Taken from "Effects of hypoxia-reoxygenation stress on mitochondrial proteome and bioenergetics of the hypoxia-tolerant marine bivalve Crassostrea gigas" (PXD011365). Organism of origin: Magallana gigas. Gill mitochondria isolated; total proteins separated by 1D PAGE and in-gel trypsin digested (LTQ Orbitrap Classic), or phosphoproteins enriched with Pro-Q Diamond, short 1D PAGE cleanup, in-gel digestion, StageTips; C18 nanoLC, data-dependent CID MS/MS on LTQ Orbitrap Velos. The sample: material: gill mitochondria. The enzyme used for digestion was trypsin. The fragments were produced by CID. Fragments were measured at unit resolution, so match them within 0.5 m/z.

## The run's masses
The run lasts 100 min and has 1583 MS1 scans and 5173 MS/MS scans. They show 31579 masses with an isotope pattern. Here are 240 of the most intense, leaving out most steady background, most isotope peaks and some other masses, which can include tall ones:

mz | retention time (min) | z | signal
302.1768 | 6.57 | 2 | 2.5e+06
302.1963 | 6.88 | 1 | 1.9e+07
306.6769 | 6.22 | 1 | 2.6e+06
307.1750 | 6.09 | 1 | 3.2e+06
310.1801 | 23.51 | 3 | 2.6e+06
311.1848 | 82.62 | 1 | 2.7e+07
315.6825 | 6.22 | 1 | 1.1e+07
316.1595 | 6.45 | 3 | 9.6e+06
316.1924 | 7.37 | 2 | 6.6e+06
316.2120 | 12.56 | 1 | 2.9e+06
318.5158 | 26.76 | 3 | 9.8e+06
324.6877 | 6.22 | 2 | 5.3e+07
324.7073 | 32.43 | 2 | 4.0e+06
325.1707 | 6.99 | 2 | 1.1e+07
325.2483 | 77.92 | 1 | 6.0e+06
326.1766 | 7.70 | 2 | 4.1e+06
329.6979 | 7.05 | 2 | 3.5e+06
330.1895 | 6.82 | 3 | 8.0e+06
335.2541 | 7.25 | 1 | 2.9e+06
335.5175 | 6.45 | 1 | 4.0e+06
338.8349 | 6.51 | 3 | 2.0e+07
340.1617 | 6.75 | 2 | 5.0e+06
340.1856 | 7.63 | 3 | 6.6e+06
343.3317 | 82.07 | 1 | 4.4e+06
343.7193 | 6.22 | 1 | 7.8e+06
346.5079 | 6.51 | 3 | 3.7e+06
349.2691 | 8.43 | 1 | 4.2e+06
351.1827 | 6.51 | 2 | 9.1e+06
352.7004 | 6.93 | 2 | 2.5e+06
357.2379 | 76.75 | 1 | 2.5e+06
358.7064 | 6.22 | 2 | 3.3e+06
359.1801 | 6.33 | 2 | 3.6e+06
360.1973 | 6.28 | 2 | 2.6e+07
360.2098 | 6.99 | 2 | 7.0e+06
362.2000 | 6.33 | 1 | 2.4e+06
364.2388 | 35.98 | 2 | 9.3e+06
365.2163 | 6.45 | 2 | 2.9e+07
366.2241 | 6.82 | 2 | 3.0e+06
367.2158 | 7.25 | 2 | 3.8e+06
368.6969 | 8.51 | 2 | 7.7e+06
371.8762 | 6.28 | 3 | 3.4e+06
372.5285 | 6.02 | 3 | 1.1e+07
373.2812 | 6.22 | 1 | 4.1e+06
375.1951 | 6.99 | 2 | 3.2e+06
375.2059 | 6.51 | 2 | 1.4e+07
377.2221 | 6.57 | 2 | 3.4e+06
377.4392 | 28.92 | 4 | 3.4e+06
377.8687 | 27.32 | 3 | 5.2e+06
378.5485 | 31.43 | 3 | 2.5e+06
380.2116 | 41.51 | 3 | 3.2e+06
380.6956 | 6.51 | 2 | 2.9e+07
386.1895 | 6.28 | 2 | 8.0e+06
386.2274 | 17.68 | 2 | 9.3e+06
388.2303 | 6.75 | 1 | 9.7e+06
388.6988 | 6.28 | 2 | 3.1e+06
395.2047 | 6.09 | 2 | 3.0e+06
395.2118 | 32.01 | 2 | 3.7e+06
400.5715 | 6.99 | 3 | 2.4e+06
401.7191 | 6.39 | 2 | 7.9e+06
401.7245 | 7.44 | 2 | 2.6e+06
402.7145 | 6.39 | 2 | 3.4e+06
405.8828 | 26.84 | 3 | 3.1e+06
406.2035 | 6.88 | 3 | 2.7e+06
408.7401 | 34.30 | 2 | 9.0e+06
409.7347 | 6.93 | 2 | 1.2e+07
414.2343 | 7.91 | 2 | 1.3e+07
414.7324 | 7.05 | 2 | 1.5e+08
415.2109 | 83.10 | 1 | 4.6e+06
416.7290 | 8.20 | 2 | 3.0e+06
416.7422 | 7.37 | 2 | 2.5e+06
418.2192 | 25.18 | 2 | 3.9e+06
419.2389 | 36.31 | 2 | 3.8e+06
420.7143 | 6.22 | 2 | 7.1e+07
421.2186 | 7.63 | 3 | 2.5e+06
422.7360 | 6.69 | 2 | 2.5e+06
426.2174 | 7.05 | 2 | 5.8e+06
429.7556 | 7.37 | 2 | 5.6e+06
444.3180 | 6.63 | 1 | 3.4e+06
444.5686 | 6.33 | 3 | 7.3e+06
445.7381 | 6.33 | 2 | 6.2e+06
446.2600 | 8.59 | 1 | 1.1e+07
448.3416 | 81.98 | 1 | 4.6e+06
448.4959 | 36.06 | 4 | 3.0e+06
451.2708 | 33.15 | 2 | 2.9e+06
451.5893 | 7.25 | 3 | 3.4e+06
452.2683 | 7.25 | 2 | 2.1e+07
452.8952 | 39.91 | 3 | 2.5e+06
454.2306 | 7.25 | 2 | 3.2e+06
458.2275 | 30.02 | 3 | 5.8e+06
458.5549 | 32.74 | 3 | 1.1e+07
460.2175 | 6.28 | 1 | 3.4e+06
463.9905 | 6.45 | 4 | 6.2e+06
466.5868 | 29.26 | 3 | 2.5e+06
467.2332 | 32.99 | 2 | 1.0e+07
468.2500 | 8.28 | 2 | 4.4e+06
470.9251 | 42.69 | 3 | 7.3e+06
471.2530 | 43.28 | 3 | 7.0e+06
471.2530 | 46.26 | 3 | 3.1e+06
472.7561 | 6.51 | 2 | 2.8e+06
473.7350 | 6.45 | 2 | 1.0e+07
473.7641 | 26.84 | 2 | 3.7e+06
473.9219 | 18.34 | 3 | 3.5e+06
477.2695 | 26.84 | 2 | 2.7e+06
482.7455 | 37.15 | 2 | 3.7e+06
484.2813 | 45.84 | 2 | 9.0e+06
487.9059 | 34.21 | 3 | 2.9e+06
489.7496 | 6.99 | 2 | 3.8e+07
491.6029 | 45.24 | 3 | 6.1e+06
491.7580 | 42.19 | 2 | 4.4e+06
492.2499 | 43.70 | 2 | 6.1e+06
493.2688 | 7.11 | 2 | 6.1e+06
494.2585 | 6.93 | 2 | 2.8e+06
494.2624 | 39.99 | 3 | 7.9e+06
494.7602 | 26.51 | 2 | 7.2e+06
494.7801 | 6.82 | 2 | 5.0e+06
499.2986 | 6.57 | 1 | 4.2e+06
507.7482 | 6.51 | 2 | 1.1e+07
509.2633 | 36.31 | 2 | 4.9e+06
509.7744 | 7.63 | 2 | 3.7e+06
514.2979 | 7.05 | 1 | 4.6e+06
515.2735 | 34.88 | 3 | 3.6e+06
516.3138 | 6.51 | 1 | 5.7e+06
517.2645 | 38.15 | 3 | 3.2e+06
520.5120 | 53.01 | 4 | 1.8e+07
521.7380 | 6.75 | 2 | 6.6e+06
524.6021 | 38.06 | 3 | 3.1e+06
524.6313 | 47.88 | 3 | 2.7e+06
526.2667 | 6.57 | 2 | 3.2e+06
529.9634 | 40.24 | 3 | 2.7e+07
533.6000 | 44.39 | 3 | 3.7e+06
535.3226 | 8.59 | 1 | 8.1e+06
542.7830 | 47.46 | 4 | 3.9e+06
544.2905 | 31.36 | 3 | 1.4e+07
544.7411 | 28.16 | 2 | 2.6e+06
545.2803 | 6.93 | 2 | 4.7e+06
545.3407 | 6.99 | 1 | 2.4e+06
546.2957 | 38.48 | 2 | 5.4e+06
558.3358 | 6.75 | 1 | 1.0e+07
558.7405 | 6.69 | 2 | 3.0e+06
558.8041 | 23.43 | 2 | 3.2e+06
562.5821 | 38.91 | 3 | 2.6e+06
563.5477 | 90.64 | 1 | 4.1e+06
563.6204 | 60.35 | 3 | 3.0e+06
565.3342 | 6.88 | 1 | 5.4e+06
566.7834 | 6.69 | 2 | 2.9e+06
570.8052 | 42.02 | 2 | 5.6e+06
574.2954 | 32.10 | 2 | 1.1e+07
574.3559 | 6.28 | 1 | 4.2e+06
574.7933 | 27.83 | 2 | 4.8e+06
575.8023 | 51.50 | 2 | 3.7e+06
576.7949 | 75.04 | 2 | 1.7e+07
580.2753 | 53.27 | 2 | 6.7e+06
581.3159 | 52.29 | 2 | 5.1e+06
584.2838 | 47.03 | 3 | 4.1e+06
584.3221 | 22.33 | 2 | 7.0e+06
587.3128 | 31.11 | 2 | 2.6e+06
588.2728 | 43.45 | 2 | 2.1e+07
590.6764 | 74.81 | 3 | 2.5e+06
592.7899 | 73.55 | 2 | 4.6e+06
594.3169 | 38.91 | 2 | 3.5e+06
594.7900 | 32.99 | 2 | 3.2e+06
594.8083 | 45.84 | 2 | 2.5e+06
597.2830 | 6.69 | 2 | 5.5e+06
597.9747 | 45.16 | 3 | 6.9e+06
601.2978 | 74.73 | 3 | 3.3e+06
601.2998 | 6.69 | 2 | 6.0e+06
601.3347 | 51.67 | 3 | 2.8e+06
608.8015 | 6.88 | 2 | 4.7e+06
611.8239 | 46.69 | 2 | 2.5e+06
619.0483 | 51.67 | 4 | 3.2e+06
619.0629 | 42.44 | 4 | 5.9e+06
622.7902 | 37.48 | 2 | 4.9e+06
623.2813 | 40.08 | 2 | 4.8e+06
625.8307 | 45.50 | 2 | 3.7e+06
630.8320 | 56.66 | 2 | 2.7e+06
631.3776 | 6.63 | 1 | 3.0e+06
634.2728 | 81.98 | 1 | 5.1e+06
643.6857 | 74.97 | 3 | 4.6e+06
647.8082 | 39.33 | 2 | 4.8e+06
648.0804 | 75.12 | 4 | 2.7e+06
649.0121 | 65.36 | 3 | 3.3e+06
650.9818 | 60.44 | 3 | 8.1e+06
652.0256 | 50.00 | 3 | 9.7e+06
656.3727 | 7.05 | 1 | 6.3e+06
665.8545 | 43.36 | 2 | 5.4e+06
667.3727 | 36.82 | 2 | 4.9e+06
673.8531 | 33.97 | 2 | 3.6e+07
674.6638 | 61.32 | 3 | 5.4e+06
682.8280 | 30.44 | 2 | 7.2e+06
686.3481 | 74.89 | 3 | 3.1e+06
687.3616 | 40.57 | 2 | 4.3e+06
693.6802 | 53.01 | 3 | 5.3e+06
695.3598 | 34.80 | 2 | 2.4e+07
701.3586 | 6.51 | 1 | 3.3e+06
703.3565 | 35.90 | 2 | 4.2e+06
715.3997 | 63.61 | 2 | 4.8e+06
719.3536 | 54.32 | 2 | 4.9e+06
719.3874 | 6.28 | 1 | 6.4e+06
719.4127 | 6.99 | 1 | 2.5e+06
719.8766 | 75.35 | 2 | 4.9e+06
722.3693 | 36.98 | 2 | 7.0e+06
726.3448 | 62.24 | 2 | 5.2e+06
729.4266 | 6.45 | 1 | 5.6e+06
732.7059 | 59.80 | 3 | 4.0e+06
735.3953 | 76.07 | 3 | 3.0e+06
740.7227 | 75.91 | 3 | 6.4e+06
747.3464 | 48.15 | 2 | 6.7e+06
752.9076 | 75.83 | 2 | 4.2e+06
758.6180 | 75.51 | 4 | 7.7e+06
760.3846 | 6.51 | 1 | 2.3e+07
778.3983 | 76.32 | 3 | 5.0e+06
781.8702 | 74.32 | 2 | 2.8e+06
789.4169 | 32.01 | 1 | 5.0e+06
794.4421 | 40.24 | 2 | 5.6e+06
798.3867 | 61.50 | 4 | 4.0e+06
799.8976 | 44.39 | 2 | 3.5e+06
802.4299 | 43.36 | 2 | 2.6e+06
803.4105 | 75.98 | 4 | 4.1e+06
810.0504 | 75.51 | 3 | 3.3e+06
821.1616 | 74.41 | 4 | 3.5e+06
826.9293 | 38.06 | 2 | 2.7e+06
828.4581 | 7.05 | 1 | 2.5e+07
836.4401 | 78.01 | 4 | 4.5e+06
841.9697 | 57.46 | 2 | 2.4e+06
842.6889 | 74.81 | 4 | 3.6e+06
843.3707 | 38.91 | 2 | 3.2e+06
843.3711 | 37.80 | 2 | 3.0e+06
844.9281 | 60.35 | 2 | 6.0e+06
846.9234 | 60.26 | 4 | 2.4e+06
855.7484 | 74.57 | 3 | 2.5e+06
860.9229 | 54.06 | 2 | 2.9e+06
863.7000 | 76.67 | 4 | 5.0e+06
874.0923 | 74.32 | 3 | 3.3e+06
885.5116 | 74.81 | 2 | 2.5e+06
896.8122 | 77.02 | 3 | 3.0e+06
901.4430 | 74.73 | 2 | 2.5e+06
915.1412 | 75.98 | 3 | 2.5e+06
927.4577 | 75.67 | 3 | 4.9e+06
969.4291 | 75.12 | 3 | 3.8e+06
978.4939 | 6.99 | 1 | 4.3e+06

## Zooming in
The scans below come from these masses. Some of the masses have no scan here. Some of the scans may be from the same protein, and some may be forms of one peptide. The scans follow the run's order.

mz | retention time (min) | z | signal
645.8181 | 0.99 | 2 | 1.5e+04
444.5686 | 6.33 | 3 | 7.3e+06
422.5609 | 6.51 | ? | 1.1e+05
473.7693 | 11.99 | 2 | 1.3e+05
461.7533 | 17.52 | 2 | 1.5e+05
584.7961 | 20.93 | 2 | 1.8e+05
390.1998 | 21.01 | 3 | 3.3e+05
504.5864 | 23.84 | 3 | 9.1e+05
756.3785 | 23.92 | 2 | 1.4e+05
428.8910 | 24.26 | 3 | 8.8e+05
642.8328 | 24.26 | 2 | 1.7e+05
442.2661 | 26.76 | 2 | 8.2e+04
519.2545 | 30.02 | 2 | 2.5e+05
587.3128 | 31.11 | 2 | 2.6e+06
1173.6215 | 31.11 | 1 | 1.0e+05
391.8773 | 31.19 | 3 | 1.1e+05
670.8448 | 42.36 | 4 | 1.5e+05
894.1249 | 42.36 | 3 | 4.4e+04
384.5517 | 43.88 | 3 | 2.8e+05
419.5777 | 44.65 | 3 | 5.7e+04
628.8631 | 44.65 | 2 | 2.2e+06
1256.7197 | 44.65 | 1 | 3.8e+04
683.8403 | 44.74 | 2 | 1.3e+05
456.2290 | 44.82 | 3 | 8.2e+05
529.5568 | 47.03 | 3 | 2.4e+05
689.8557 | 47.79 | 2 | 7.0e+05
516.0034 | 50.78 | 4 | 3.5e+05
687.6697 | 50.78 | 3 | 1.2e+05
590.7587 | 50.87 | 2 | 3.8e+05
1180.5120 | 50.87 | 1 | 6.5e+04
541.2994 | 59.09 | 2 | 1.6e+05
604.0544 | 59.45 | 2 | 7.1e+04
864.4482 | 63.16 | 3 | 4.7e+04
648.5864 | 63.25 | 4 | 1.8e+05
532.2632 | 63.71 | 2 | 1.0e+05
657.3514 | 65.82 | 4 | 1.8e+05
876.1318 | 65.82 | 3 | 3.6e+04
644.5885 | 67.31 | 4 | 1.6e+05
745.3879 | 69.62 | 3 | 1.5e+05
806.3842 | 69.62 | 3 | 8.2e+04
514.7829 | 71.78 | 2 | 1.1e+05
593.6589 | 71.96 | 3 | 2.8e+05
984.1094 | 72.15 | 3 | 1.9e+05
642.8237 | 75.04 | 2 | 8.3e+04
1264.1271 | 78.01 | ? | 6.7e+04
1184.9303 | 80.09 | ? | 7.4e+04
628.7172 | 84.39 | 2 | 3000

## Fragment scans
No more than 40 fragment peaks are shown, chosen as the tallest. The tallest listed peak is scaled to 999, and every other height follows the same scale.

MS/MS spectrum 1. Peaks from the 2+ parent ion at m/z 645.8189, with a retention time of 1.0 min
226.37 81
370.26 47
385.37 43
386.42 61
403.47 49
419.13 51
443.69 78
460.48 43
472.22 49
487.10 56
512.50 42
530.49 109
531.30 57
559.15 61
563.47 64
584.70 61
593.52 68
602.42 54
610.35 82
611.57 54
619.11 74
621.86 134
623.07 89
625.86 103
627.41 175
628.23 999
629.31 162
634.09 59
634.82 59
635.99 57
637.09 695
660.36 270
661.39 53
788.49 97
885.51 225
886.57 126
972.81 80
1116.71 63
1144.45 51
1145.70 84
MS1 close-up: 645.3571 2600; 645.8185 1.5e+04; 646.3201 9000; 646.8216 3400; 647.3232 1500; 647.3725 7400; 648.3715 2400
Best match: SSGSSPKPSGSGQK (confident, 99%)
From: DUF7802 domain-containing protein (A0A8W8HU70, Magallana gigas)
Peak labels:
419.13: y4
487.10: y10(2+)
530.49: y11(2+)
559.15: y12(2+)
563.47: y6
602.42: y13(2+)
637.09: precursor-18(2+)
660.36: y7
661.39: y7+i
788.49: y8
885.51: y9
886.57: y9+i
1144.45: b13

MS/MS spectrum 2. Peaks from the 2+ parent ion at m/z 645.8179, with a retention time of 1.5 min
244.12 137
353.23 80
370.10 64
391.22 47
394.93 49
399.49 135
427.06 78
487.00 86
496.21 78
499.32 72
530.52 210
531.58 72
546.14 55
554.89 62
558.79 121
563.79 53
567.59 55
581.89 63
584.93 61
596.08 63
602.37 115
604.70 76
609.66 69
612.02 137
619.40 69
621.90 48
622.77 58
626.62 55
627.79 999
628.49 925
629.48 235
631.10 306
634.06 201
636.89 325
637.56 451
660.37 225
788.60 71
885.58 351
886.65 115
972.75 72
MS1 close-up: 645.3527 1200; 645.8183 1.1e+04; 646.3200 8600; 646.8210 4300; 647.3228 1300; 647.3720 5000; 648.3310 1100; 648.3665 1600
The same precursor as scan 1. Recurring here: that scan's y7, y8, y9, y10(2+), y11(2+), y12(2+) and y13(2+).
Best match: SSGSSPKPSGSGQK (confident, 99%)
From: DUF7802 domain-containing protein (A0A8W8HU70, Magallana gigas)
Peak labels:
394.93: y8(2+)
487.00: y10(2+)
530.52: y11(2+)
558.79: y12(2+)
602.37: y13(2+)
631.10: b7
636.89: precursor-18(2+)
660.37: y7
788.60: y8
885.58: y9
886.65: y9+i
972.75: y10

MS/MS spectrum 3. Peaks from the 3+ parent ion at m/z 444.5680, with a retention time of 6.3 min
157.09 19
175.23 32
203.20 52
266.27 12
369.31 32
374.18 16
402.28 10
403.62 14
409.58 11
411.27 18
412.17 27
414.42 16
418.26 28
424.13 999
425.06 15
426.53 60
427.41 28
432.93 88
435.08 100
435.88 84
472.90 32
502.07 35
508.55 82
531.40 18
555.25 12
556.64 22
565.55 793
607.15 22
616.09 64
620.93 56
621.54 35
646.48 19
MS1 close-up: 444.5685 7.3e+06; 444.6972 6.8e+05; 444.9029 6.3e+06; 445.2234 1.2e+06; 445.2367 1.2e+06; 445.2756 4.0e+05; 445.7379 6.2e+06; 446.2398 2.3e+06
Best match: TTNAANIDANKAK (confident, 99%)
From: protein-tyrosine-phosphatase (A0A8W8J8L1, Magallana gigas)
Peak labels:
175.23: a2
203.20: b2
472.90: y9(2+)
508.55: y10(2+)
565.55: y11(2+)
616.09: y12(2+)

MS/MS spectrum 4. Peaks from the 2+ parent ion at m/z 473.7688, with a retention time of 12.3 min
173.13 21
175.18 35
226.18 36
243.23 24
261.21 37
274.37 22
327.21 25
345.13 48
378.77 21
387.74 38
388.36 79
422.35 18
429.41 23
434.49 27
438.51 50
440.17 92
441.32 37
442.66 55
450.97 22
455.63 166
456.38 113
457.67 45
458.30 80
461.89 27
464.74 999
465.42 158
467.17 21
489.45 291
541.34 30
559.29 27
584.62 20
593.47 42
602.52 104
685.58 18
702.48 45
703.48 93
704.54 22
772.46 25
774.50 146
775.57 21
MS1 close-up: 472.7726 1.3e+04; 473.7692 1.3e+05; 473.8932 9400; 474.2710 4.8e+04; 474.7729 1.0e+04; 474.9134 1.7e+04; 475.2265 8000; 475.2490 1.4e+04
Best match: ATATLTNVR (confident, 99%)
From: Fibrillin-2 (A0A8W8N519, Magallana gigas)
Peak labels:
173.13: b2
175.18: y1
226.18: b3-18
274.37: y2
327.21: b4-18
345.13: b4
388.36: y3
440.17: b5-18
441.32: b5-18+i
458.30: b5
464.74: precursor-18(2+)
489.45: y4
541.34: b6-18
559.29: b6
602.52: y5
685.58: y6-18
703.48: y6
704.54: y6+i
772.46: b8
774.50: y7
775.57: y7+i

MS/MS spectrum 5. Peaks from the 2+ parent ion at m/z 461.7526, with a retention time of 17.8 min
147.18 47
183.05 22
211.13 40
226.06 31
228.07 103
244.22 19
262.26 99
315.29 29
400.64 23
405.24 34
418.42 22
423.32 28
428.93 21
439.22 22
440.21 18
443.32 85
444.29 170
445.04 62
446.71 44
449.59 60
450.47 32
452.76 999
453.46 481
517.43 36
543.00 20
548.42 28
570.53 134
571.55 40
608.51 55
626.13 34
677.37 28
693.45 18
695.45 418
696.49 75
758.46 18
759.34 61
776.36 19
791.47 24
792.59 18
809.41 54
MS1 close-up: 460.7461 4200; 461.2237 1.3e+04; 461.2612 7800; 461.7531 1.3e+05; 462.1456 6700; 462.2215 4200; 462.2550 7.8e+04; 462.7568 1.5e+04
Best match: LNSGQYIK (fairly confident, 85%); other (doubtful, 15%)
From: EGF-like domain-containing protein (A0A8W8MS51, Magallana gigas)
Peak labels:
147.18: y1
211.13: b2-17
228.07: b2
315.29: b3
423.32: y3
452.76: precursor-18(2+)
608.51: y5
677.37: y6-18
695.45: y6
696.49: y6+i
758.46: b7-18
759.34: b7-17
776.36: b7
791.47: y7-18
809.41: y7

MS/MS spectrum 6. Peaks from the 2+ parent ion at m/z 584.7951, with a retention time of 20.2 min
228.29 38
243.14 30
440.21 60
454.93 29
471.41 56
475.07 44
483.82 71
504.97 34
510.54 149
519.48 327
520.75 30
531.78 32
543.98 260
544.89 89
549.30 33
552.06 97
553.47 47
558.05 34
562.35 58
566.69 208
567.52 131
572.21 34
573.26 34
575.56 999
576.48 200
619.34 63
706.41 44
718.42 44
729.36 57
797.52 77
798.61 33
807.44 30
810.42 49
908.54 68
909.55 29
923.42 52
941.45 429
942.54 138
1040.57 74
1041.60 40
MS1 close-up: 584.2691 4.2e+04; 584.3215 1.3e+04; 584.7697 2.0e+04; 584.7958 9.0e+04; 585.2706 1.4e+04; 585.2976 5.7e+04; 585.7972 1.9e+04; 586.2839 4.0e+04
Best match: KVPDEHTTEL (confident, 99%)
From: protein-tyrosine-phosphatase (A0A8W8J8L1, Magallana gigas)
Peak labels:
228.29: b2
243.14: y2-18
440.21: b4
471.41: y8(2+)
519.48: b9(2+)
520.75: y9(2+)
575.56: precursor-18(2+)
706.41: b6
729.36: y6
807.44: b7
908.54: b8
909.55: b8+i
923.42: y8-18
941.45: y8
942.54: y8+i
1040.57: y9
1041.60: y9+i

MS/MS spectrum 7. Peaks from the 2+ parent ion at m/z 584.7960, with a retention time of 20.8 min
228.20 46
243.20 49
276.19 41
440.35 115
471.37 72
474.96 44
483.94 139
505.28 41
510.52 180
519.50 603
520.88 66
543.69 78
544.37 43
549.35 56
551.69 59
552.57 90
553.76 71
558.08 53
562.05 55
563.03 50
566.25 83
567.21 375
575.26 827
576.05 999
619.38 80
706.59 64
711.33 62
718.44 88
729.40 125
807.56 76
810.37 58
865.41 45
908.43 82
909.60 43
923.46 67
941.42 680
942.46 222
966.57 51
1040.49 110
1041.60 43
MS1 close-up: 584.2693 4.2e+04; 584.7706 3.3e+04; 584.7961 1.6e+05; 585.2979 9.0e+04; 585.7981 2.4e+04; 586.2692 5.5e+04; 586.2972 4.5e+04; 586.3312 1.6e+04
Same precursor as scan 6. Recurring here: scan 6's b7, b8, b9(2+), y6, y8, y8(2+), y9 and y9(2+).
Best match: KVPDEHTTEL (confident, 99%)
From: protein-tyrosine-phosphatase (A0A8W8J8L1, Magallana gigas)
Peak labels:
228.20: b2
243.20: y2-18
440.35: b4
471.37: y8(2+)
510.52: b9-18(2+)
519.50: b9(2+)
520.88: y9(2+)
576.05: precursor-18(2+)
706.59: b6
711.33: y6-18
729.40: y6
807.56: b7
908.43: b8
909.60: b8+i
923.46: y8-18
941.42: y8
942.46: y8+i
1040.49: y9
1041.60: y9+i

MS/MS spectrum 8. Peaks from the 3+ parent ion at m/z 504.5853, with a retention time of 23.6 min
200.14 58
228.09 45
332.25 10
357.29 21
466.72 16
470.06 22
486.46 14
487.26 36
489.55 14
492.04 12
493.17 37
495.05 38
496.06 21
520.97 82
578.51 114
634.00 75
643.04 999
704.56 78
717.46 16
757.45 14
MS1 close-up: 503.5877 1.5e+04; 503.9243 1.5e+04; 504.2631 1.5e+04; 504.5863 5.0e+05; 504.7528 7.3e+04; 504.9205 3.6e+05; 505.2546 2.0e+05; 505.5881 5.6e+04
Best match: NIEDPTETSPRPR (fairly confident, 90%)
From: EGF-like domain-containing protein (A0A8W8MS51, Magallana gigas)
Peak labels:
200.14: a2
228.09: b2
520.97: y9(2+)
578.51: y10(2+)
634.00: y11-18(2+)
643.04: y11(2+)

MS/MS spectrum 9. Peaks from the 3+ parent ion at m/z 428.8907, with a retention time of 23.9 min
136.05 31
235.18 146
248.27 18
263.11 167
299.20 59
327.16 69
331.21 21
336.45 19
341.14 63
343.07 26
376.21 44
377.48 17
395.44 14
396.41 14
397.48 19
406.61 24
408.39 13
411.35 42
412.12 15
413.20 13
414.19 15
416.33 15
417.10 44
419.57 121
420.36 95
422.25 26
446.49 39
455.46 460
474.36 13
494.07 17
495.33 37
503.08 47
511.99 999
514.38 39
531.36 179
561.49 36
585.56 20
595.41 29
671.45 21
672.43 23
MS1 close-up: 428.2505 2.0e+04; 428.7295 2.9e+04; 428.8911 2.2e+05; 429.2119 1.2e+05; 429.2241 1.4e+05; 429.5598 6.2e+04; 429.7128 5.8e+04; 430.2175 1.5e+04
Best match: YVIPSTEPHNK (confident, 99%)
From: EGF-like domain-containing protein (A0A8W8MS51, Magallana gigas)
Peak labels:
235.18: a2
263.11: b2
331.21: b6(2+)
376.21: b3
406.61: y7(2+)
455.46: y8(2+)
495.33: y4
511.99: y9(2+)

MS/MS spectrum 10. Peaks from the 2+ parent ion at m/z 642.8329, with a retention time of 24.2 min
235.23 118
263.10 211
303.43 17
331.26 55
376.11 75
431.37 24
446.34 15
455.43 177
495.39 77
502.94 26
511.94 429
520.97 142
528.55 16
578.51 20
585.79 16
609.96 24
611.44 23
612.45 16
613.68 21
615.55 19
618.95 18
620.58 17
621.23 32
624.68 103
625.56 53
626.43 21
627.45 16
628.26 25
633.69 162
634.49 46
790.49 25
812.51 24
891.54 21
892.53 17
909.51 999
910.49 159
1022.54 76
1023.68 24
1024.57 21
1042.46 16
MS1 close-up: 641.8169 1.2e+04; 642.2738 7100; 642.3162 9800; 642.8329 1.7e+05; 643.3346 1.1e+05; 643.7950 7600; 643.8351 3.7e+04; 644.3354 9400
The same neutral mass as scan 9, in a different charge state and at about the same time. Shared peaks include scan 9's b2, b3, y4 and y9(2+).
Best match: YVIPSTEPHNK (confident, 99%)
From: EGF-like domain-containing protein (A0A8W8MS51, Magallana gigas)
Peak labels:
235.23: a2
263.10: b2
376.11: b3
455.43: b4-18 or y8(2+)
495.39: y4
502.94: y9-18(2+)
511.94: y9(2+)
624.68: y5
625.56: y5+i
633.69: precursor-18(2+)
790.49: b7
812.51: y7
891.54: y8-18
909.51: y8
910.49: y8+i
1022.54: y9
1023.68: y9+i

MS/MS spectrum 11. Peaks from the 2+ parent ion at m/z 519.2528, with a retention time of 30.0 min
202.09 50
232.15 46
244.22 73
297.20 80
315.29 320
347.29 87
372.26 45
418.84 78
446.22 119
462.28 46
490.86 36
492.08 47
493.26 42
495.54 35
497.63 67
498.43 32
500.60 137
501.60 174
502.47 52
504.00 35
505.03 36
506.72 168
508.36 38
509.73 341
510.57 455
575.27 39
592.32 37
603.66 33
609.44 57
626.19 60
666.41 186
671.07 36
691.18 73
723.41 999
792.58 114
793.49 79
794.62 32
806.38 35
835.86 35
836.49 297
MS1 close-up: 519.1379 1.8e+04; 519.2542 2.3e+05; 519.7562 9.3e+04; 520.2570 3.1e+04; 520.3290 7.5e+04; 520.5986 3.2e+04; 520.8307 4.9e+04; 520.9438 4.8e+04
Best match: NSIGGYVDGR (confident, 99%)
From: EGF-like domain-containing protein (A0A8W8MS51, Magallana gigas)
Peak labels:
202.09: b2
232.15: y2
297.20: b3-18
315.29: b3
347.29: y3
372.26: b4
418.84: y8(2+)
446.22: y4
462.28: y9(2+)
510.57: precursor-18(2+)
575.27: b6-17
609.44: y5
666.41: y6
723.41: y7
806.38: b8
836.49: y8

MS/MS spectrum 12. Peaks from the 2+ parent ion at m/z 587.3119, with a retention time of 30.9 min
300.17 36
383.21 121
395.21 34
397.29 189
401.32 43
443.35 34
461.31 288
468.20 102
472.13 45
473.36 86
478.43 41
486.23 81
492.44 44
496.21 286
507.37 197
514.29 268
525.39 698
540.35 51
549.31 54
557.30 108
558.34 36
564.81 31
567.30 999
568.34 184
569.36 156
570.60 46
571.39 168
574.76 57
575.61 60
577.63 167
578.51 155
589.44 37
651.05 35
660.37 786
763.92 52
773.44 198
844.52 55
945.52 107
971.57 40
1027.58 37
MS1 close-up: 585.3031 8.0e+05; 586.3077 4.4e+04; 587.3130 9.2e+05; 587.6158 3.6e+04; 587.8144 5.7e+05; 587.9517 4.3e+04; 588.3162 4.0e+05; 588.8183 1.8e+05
Best match: EVTALAPPTM[Oxidation]K (confident, 99%)
From: Actin (O17320, Magallana gigas)
Peak labels:
383.21: b4-18
395.21: y3
401.32: b4
473.36: y9(2+)
492.44: y4
496.21: b5-18
514.29: b5
557.30: a6
567.30: b6-18
568.34: b6-18+i
571.39: y5-18
589.44: y5
660.37: y6
773.44: y7
844.52: y8
945.52: y9

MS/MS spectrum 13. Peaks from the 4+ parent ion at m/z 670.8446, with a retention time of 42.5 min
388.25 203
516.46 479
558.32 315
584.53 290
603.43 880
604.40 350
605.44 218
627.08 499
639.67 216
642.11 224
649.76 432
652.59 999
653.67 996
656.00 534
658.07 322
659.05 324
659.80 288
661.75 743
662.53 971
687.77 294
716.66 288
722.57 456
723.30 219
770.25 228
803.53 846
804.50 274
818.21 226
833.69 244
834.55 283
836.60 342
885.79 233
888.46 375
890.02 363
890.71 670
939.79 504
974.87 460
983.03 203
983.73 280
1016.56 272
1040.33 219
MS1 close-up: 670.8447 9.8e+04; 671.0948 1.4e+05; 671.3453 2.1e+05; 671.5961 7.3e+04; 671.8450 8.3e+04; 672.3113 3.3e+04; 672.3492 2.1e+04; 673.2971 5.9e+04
Best match: SKIDQTVSM[Oxidation]NSNSEKIVSISQNVR (fairly confident, 90%)
From: EGF-like domain-containing protein (A0A8W8MS51, Magallana gigas)
Peak labels:
388.25: y3
516.46: y4
603.43: y5
604.40: y5+i
627.08: b17(3+)
656.00: b18(3+)
661.75: b12(2+)
716.66: y6
722.57: b20(3+)
803.53: y7
804.50: y7+i
833.69: b15(2+)
890.02: b16(2+)
939.79: b17(2+)
983.03: b18(2+)

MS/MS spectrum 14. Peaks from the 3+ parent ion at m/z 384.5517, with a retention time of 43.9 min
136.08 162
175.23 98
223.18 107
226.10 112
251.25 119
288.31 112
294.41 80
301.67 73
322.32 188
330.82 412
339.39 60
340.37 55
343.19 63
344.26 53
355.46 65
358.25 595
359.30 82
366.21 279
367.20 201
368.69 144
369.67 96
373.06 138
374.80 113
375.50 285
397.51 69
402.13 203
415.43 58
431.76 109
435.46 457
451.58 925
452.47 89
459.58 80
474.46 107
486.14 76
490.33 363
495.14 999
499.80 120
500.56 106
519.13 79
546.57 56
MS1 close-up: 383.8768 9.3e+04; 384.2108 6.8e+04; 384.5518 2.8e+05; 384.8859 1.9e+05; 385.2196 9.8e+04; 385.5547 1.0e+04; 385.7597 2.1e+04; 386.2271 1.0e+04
Best match: YSVSLKDAIR (confident, 99%)
From: a variant or close relative of protein-tyrosine-phosphatase (A0A8W8J8L1, Magallana gigas)
Peak labels:
136.08: Y immonium
175.23: y1
223.18: a2
251.25: b2
288.31: y2
322.32: a3
358.25: y6(2+)
397.51: b7(2+)
402.13: y7(2+)
451.58: y8(2+)
474.46: y4
495.14: y9(2+)

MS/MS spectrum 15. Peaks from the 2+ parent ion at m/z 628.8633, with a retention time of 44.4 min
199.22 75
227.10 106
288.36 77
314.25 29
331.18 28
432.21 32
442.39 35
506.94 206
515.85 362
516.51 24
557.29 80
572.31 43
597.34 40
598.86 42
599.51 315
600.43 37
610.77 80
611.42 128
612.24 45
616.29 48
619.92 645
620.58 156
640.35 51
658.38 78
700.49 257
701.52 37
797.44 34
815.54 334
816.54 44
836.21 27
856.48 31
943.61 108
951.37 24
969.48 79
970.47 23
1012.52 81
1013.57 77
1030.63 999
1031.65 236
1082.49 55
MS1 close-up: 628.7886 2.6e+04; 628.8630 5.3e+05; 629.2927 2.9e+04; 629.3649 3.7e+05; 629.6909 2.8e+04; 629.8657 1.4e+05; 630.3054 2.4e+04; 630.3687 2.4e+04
Best match: LIQSESLTPLR (fairly confident, 95%)
From: Mediator of RNA polymerase II transcription subunit 14 (CGI_10019846, K1QVG6, Magallana gigas)
Peak labels:
199.22: a2
227.10: b2
288.36: y2
442.39: b4
506.94: y9-18(2+)
515.85: y9(2+)
572.31: y10(2+)
599.51: y5
600.43: y5+i
619.92: precursor-18(2+)
640.35: b6-18
658.38: b6
797.44: y7-18
815.54: y7
816.54: y7+i
969.48: b9
970.47: b9+i
1012.52: y9-18
1030.63: y9
1031.65: y9+i
1082.49: b10

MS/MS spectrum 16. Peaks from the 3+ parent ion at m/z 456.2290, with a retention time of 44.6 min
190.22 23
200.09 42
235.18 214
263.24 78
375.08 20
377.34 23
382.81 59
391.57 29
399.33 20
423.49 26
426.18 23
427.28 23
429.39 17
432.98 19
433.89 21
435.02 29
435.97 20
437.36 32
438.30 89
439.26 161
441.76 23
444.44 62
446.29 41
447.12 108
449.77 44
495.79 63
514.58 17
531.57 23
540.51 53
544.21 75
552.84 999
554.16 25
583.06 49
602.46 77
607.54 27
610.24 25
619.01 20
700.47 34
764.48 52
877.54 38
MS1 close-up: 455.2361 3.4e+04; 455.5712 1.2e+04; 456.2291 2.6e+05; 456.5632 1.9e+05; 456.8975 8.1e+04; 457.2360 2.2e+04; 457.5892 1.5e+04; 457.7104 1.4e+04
Best match: YVNILSYDHSR (confident, 99%)
From: protein-tyrosine-phosphatase (A0A8W8J8L1, Magallana gigas)
Peak labels:
235.18: a2
263.24: b2
377.34: b3
382.81: y6(2+)
399.33: y3
427.28: b7(2+)
439.26: y7(2+)
495.79: y8(2+)
552.84: y9(2+)
602.46: y10(2+)
764.48: y6
877.54: y7

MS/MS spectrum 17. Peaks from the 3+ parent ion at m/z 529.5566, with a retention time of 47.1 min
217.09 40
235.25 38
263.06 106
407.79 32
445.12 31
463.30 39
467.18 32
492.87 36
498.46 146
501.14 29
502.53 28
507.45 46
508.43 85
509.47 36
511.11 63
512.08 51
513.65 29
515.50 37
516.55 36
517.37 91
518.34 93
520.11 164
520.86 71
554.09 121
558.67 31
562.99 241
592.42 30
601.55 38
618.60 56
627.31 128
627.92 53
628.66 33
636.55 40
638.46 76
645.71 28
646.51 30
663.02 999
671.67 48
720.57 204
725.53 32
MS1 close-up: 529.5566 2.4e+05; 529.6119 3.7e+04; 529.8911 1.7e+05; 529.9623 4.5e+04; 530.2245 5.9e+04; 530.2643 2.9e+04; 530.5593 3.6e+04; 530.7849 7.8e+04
Best match: FDAEEFEM[Oxidation]HPYR (fairly confident, 90%)
From: Alpha-aminoadipic semialdehyde synthase, mitochondrial (CGI_10022642, K1Q1Q9, Magallana gigas)
Peak labels:
263.06: b2
445.12: b4-18
463.30: b4
498.46: y7(2+)
508.43: b8(2+)
562.99: y8(2+)
627.31: y9(2+)
663.02: y10(2+)
720.57: y11(2+)

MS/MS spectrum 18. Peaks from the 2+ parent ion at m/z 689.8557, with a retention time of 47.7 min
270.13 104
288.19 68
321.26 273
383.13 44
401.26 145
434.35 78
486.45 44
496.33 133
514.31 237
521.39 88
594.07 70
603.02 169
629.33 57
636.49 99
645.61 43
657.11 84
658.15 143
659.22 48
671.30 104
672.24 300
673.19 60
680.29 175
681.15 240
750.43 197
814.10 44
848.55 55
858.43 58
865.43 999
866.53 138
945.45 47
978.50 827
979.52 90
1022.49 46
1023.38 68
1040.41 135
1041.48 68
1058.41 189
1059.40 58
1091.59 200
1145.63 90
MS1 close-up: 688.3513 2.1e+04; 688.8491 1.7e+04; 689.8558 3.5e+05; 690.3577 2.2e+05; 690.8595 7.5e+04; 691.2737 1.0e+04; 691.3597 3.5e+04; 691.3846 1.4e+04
Best match: SSLLLDNDSISSK (confident, 99%)
From: EGF-like domain-containing protein (A0A8W8MS51, Magallana gigas)
Peak labels:
270.13: b3-18
288.19: b3
321.26: y3
383.13: b4-18
401.26: b4
434.35: y4
486.45: a5
496.33: b5-18
514.31: b5
521.39: y5
603.02: y11(2+)
629.33: b6
636.49: y6
681.15: precursor-18(2+)
750.43: y7
848.55: y8-17
858.43: b8
865.43: y8
866.53: y8+i
945.45: b9
978.50: y9
979.52: y9+i
1091.59: y10
1145.63: b11

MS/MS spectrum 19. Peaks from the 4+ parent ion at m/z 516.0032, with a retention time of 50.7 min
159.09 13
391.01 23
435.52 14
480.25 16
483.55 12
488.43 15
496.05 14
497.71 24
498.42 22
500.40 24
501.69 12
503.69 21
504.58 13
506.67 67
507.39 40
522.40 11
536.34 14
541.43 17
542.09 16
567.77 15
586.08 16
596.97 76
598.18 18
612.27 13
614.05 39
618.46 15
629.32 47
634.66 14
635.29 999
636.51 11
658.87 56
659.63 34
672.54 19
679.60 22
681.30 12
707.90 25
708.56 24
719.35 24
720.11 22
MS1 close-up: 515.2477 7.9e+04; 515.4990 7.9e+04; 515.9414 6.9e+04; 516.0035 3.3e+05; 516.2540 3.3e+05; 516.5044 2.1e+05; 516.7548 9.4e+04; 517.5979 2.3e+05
Best match: SADSNRLFLM[Oxidation]EYDDIKK (confident, 98%)
From: protein-tyrosine-phosphatase (A0A8W8J8L1, Magallana gigas)
Peak labels:
635.29: y15(3+)

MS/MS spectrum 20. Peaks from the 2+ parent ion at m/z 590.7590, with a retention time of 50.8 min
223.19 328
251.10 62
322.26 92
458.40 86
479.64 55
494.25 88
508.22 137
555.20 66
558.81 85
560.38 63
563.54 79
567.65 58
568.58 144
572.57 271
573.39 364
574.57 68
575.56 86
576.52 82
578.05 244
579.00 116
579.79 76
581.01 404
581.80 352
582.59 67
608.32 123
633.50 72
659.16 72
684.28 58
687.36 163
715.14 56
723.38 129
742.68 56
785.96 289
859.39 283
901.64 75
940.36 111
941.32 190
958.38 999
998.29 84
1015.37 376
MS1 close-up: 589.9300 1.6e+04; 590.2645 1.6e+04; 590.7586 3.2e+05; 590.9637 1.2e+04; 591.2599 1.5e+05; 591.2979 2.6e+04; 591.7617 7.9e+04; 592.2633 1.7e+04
Best match: QSELDNGDVGF (confident, 99%)
From: G-protein coupled receptors family 3 profile domain-containing protein (A0A8W8K829, Magallana gigas)
Peak labels:
223.19: y2
322.26: y3
458.40: b4
494.25: y5
555.20: b5-18
573.39: b5
574.57: b5+i
608.32: y6
687.36: b6
723.38: y7
859.39: b8
940.36: b9-18
958.38: b9
1015.37: b10

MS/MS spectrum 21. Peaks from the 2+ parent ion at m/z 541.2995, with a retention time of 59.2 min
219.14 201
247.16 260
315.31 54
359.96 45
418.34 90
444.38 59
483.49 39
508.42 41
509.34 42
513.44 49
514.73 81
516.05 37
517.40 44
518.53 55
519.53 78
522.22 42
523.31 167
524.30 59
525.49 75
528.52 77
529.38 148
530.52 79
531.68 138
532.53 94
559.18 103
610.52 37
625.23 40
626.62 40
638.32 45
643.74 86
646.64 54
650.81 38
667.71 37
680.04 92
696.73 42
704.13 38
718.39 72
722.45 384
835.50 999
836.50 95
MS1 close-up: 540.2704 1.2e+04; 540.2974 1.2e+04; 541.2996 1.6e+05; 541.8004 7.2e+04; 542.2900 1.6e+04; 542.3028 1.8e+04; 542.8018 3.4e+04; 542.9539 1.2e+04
Best match: FVIYDPISK (confident, 99%)
From: Fibronectin type-III domain-containing protein (CGI_10009359, K1PJY6, Magallana gigas)
Peak labels:
219.14: a2
247.16: b2
418.34: y7(2+)
444.38: y4
523.31: b4
524.30: b4+i
638.32: b5
722.45: y6
835.50: y7
836.50: y7+i

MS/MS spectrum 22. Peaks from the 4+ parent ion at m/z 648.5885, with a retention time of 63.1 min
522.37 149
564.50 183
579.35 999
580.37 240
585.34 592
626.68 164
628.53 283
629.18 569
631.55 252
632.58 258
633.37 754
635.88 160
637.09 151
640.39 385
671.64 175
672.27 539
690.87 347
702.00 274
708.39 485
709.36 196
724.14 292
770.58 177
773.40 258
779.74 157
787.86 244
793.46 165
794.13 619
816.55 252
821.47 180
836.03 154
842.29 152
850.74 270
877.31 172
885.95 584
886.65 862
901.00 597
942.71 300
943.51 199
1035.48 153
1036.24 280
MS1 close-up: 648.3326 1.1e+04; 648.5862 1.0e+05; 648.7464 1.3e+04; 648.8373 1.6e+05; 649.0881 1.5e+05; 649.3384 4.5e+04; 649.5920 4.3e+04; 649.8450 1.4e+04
Best match: NVPELKFEDKAVEVTALEGVEM[Oxidation]K (fairly confident, 90%)
From: ATP synthase-coupling factor 6, mitochondrial (A0A8W8L2N3, Magallana gigas)
Peak labels:
522.37: y4
579.35: y5
580.37: y5+i
690.87: b19(3+)
708.39: y6
709.36: y6+i
821.47: y7
850.74: b15(2+)
885.95: b16(2+)
942.71: b17(2+)
1035.48: b19(2+)

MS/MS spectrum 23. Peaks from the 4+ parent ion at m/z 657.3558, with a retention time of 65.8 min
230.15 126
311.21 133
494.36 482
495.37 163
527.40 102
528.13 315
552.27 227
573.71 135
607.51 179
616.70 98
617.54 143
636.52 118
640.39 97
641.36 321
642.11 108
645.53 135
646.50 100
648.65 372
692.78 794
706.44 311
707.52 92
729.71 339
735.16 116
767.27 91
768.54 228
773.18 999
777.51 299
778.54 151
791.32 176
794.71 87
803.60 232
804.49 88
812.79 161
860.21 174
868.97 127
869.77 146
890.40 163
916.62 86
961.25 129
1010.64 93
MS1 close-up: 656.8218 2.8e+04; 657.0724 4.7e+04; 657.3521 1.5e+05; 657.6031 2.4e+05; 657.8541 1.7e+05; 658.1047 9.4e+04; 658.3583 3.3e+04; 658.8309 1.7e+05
Best match: YM[Oxidation]LQPAKDQSTDGATLLAVLPIHK (fairly confident, 90%)
From: G-protein coupled receptors family 3 profile domain-containing protein (A0A8W8K829, Magallana gigas)
Peak labels:
311.21: b2
494.36: y4
495.37: y4+i
552.27: b4
607.51: y5
636.52: y18(3+)
640.39: b11(2+)
692.78: y20(3+)
706.44: y6
707.52: y6+i
735.16: y21(3+)
768.54: y15(2+)
773.18: y22(3+)
777.51: y7
778.54: y7+i
803.60: b15-18(2+)
812.79: b15(2+)
868.97: b16(2+)
890.40: y17(2+) or y8
916.62: b17-18(2+)
961.25: b18(2+)
1010.64: b19(2+)

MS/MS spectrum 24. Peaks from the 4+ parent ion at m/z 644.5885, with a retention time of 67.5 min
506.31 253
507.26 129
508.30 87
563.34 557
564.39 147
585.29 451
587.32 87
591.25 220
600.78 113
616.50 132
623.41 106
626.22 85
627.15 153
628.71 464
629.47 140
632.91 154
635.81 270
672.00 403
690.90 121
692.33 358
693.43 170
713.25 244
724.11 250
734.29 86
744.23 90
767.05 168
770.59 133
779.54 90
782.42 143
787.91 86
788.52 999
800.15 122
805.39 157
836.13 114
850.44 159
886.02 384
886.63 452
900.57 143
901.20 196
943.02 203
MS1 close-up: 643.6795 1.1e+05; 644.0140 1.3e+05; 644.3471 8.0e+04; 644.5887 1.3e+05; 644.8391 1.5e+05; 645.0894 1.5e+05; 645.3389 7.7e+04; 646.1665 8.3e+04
Relative to scan 22, this peptide measures about 16.00 Da lighter. Shared peaks include that scan's b15(2+) and b16(2+). Shifted by that mass: that scan's y4 to 506.31, y5 to 563.34, y6 to 692.33, y7 to 805.39.
Best match: NVPELKFEDKAVEVTALEGVEMK (fairly confident, 90%)
From: ATP synthase-coupling factor 6, mitochondrial (A0A8W8L2N3, Magallana gigas)
Peak labels:
506.31: y4
563.34: y5
564.39: y5+i
600.78: b10(2+)
628.71: b17(3+)
672.00: b18(3+)
692.33: y6
693.43: y6+i
800.15: b14(2+)
805.39: y7
850.44: b15(2+)
886.02: b16(2+)

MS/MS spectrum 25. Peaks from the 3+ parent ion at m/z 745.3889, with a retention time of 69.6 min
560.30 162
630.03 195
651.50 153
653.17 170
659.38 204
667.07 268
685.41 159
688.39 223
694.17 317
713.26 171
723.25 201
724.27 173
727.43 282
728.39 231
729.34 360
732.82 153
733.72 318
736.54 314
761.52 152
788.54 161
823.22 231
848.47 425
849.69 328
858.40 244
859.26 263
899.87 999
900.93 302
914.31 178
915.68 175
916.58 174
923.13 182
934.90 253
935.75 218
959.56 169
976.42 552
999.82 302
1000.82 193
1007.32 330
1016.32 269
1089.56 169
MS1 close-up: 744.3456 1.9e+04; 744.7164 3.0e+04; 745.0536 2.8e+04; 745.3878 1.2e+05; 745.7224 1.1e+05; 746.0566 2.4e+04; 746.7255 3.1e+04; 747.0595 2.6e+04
Best match: SKNTEVTVASQLQSELDSLGK (confident, 99%)
From: Alpha-aminoadipic semialdehyde synthase, mitochondrial (CGI_10022642, K1Q1Q9, Magallana gigas)
Peak labels:
560.30: b5
630.03: b12(2+)
653.17: y12(2+)
659.38: b6
688.39: y13(2+)
694.17: b13(2+)
761.52: y7
788.54: y15(2+)
848.47: y8
858.40: b16(2+)
859.26: b8
959.56: b18(2+)
976.42: y9
1016.32: b19(2+)
1089.56: y10

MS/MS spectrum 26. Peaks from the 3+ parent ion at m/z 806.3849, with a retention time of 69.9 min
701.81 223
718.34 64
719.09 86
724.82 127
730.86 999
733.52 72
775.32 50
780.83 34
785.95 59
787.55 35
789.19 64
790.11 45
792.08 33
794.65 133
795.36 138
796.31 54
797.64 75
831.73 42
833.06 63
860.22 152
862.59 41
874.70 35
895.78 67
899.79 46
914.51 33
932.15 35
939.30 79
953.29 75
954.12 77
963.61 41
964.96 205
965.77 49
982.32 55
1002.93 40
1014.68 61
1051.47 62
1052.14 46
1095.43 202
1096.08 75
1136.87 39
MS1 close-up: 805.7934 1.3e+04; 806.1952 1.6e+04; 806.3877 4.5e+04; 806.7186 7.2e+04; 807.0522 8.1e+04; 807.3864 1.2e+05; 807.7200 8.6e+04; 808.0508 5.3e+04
Best match: EVPSVDELLGTDLPEDEEM[Oxidation]RK (fairly confident, 90%)
From: Ras GTPase-activating-like protein IQGAP1 (A0A8W8HRH0, Magallana gigas)
Peak labels:
718.34: y12(2+)
1095.43: y19(2+)

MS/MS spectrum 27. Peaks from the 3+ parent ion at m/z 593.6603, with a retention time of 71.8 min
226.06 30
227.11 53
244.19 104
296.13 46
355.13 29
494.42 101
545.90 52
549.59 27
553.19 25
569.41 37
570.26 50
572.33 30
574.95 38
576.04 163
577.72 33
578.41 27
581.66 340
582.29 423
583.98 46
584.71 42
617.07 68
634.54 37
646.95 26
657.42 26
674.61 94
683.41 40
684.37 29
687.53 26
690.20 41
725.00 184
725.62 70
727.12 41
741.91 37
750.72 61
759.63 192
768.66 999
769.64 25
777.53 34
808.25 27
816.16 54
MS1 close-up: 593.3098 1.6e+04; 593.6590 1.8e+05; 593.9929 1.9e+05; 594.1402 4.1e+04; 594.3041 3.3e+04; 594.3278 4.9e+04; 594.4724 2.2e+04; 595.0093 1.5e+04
Relative to scan 23, the neutral mass is about 847.44 Da lighter. Recurring here: that scan's y4, y7 and y15(2+).
Best match: DQSTDGATLLAVLPIHK (fairly confident, 90%)
From: G-protein coupled receptors family 3 profile domain-containing protein (A0A8W8K829, Magallana gigas)
Peak labels:
226.06: b2-18
227.11: b2-17
244.19: b2
494.42: y4
617.07: y12(2+)
674.61: y13(2+)
725.00: y14(2+)
759.63: y15-18(2+) or y7-18
768.66: y15(2+)
777.53: y7

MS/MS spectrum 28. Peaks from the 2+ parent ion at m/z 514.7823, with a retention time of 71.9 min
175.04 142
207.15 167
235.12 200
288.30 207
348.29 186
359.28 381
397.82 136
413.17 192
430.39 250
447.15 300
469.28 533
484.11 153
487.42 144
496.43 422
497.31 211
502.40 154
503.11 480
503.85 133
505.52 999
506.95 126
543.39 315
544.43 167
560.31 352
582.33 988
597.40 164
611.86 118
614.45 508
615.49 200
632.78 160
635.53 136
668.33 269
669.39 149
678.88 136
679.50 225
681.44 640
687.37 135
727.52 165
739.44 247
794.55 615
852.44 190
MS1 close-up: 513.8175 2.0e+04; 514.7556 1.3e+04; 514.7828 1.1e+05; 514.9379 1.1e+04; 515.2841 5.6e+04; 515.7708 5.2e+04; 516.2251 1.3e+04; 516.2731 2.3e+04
Best match: SFLVLFM[Oxidation]R (confident, 99%)
From: a variant or close relative of EGF-like domain-containing protein (A0A8W8MS51, Magallana gigas)
Peak labels:
175.04: y1
207.15: a2
235.12: b2
348.29: b3
397.82: y6(2+)
447.15: b4
469.28: y3
505.52: precursor-18(2+)
560.31: b5
582.33: y4
681.44: y5
794.55: y6

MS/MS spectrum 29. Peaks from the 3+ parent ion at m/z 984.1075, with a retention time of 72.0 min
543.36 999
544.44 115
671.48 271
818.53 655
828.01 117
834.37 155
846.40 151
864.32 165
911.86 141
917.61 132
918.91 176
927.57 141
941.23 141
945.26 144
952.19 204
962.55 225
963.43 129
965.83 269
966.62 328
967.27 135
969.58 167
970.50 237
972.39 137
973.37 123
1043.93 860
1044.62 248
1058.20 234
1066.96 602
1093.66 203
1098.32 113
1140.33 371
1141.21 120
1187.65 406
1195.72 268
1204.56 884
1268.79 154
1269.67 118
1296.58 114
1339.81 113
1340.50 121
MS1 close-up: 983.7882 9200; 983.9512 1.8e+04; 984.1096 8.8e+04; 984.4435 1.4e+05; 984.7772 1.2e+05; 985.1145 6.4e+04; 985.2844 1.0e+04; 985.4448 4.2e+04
Best match: GNELYSTVFSNAGYDNDDAVFQPSSPR (fairly confident, 90%)
From: G-protein coupled receptors family 3 profile domain-containing protein (A0A8W8K829, Magallana gigas)
Peak labels:
543.36: y5
544.44: y5+i
671.48: y6
818.53: y7
834.37: y15(2+)
846.40: b8-18
864.32: b8
917.61: y8
970.50: y18(2+) or y9-18
1043.93: y19(2+)
1058.20: b20-18(2+)
1066.96: b20(2+)
1093.66: y20(2+)
1140.33: b21(2+)
1187.65: y22(2+)
1195.72: b22-18(2+) or b11-17
1204.56: b22(2+)
1296.58: b24(2+)
1340.50: b13 or b25(2+)

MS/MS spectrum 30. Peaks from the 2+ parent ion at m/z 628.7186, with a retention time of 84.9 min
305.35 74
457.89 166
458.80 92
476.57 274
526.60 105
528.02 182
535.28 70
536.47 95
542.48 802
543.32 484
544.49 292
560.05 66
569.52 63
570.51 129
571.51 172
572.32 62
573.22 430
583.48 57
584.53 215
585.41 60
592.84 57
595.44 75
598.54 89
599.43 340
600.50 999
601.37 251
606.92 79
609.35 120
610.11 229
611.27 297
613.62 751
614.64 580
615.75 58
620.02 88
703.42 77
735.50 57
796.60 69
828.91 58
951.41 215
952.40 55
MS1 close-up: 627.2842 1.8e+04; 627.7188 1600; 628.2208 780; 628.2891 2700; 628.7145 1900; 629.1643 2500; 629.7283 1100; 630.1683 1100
Best match: unassigned

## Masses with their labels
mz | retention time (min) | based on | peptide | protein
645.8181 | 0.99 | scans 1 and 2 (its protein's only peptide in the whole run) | SSGSSPKPSGSGQK | DUF7802 domain-containing protein (A0A8W8HU70) (rests on one peptide)
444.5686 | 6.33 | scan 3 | TTNAANIDANKAK | protein-tyrosine-phosphatase (A0A8W8J8L1)
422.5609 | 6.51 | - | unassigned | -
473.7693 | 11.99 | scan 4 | ATATLTNVR | Fibrillin-2 (A0A8W8N519)
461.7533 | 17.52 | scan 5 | LNSGQYIK | EGF-like domain-containing protein (A0A8W8MS51)
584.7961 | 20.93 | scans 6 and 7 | KVPDEHTTEL | protein-tyrosine-phosphatase (A0A8W8J8L1)
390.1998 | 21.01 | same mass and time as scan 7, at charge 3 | KVPDEHTTEL | protein-tyrosine-phosphatase (A0A8W8J8L1)
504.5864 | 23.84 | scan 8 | NIEDPTETSPRPR | EGF-like domain-containing protein (A0A8W8MS51)
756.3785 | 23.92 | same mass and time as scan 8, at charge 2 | NIEDPTETSPRPR | EGF-like domain-containing protein (A0A8W8MS51)
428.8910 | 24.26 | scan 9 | YVIPSTEPHNK | EGF-like domain-containing protein (A0A8W8MS51)
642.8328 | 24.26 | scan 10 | YVIPSTEPHNK | EGF-like domain-containing protein (A0A8W8MS51)
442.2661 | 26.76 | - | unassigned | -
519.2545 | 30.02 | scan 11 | NSIGGYVDGR | EGF-like domain-containing protein (A0A8W8MS51)
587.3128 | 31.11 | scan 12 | EVTALAPPTM[Oxidation]K | Actin (O17320)
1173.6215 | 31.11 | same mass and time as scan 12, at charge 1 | EVTALAPPTM[Oxidation]K | Actin (O17320)
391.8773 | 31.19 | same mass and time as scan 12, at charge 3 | EVTALAPPTM[Oxidation]K | Actin (O17320)
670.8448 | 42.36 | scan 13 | SKIDQTVSM[Oxidation]NSNSEKIVSISQNVR | EGF-like domain-containing protein (A0A8W8MS51)
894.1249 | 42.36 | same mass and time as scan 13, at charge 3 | SKIDQTVSM[Oxidation]NSNSEKIVSISQNVR | EGF-like domain-containing protein (A0A8W8MS51)
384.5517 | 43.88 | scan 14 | YSVSLKDAIR | a variant or close relative of protein-tyrosine-phosphatase (A0A8W8J8L1)
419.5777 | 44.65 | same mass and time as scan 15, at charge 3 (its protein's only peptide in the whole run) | LIQSESLTPLR | Mediator of RNA polymerase II transcription subunit 14 (K1QVG6) (rests on one peptide)
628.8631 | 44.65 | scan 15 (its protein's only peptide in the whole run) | LIQSESLTPLR | Mediator of RNA polymerase II transcription subunit 14 (K1QVG6) (rests on one peptide)
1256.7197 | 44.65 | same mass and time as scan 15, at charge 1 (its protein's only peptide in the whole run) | LIQSESLTPLR | Mediator of RNA polymerase II transcription subunit 14 (K1QVG6) (rests on one peptide)
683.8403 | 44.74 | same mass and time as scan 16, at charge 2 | YVNILSYDHSR | protein-tyrosine-phosphatase (A0A8W8J8L1)
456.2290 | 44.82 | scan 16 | YVNILSYDHSR | protein-tyrosine-phosphatase (A0A8W8J8L1)
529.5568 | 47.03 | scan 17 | FDAEEFEM[Oxidation]HPYR | Alpha-aminoadipic semialdehyde synthase, mitochondrial (K1Q1Q9)
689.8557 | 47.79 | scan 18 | SSLLLDNDSISSK | EGF-like domain-containing protein (A0A8W8MS51)
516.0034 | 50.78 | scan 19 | SADSNRLFLM[Oxidation]EYDDIKK | protein-tyrosine-phosphatase (A0A8W8J8L1)
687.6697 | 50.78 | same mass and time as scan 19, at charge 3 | SADSNRLFLM[Oxidation]EYDDIKK | protein-tyrosine-phosphatase (A0A8W8J8L1)
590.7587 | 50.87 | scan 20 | QSELDNGDVGF | G-protein coupled receptors family 3 profile domain-containing protein (A0A8W8K829)
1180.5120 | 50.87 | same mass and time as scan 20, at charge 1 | QSELDNGDVGF | G-protein coupled receptors family 3 profile domain-containing protein (A0A8W8K829)
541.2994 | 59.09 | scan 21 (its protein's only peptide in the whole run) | FVIYDPISK | Fibronectin type-III domain-containing protein (K1PJY6) (rests on one peptide)
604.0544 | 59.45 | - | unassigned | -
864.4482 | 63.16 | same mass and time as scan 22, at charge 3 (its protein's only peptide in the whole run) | NVPELKFEDKAVEVTALEGVEM[Oxidation]K | ATP synthase-coupling factor 6, mitochondrial (A0A8W8L2N3) (rests on one peptide)
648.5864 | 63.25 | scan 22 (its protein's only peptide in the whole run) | NVPELKFEDKAVEVTALEGVEM[Oxidation]K | ATP synthase-coupling factor 6, mitochondrial (A0A8W8L2N3) (rests on one peptide)
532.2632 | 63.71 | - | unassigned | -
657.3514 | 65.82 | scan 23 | YM[Oxidation]LQPAKDQSTDGATLLAVLPIHK | G-protein coupled receptors family 3 profile domain-containing protein (A0A8W8K829)
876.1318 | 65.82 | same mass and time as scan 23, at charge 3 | YM[Oxidation]LQPAKDQSTDGATLLAVLPIHK | G-protein coupled receptors family 3 profile domain-containing protein (A0A8W8K829)
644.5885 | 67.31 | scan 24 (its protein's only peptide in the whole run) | NVPELKFEDKAVEVTALEGVEMK | ATP synthase-coupling factor 6, mitochondrial (A0A8W8L2N3) (rests on one peptide)
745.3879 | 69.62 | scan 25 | SKNTEVTVASQLQSELDSLGK | Alpha-aminoadipic semialdehyde synthase, mitochondrial (K1Q1Q9)
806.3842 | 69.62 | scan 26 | EVPSVDELLGTDLPEDEEM[Oxidation]RK | Ras GTPase-activating-like protein IQGAP1 (A0A8W8HRH0)
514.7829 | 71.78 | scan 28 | SFLVLFM[Oxidation]R | a variant or close relative of EGF-like domain-containing protein (A0A8W8MS51)
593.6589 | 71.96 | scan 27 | DQSTDGATLLAVLPIHK | G-protein coupled receptors family 3 profile domain-containing protein (A0A8W8K829)
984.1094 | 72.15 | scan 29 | GNELYSTVFSNAGYDNDDAVFQPSSPR | G-protein coupled receptors family 3 profile domain-containing protein (A0A8W8K829)
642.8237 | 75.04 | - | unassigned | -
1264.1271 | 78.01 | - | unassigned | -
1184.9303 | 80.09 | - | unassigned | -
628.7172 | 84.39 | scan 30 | unassigned | -

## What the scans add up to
- Scans 3, 6, 7, 14, 16 and 19: 5 peptides of protein-tyrosine-phosphatase (A0A8W8J8L1, Magallana gigas) or of its close relatives.
- Scans 5, 8, 9, 10, 11, 13, 18 and 28: 7 peptides of EGF-like domain-containing protein (A0A8W8MS51, Magallana gigas) or of its close relatives.
- Scans 17 and 25: 2 peptides of Alpha-aminoadipic semialdehyde synthase, mitochondrial (CGI_10022642, K1Q1Q9, Magallana gigas). These scans cover residues 234-245 and 484-504 of its 906 residues.
- Scans 20, 23, 27 and 29: 4 peptides of G-protein coupled receptors family 3 profile domain-containing protein (A0A8W8K829, Magallana gigas). These scans cover residues 15-38 and 823-860 of its 860 residues.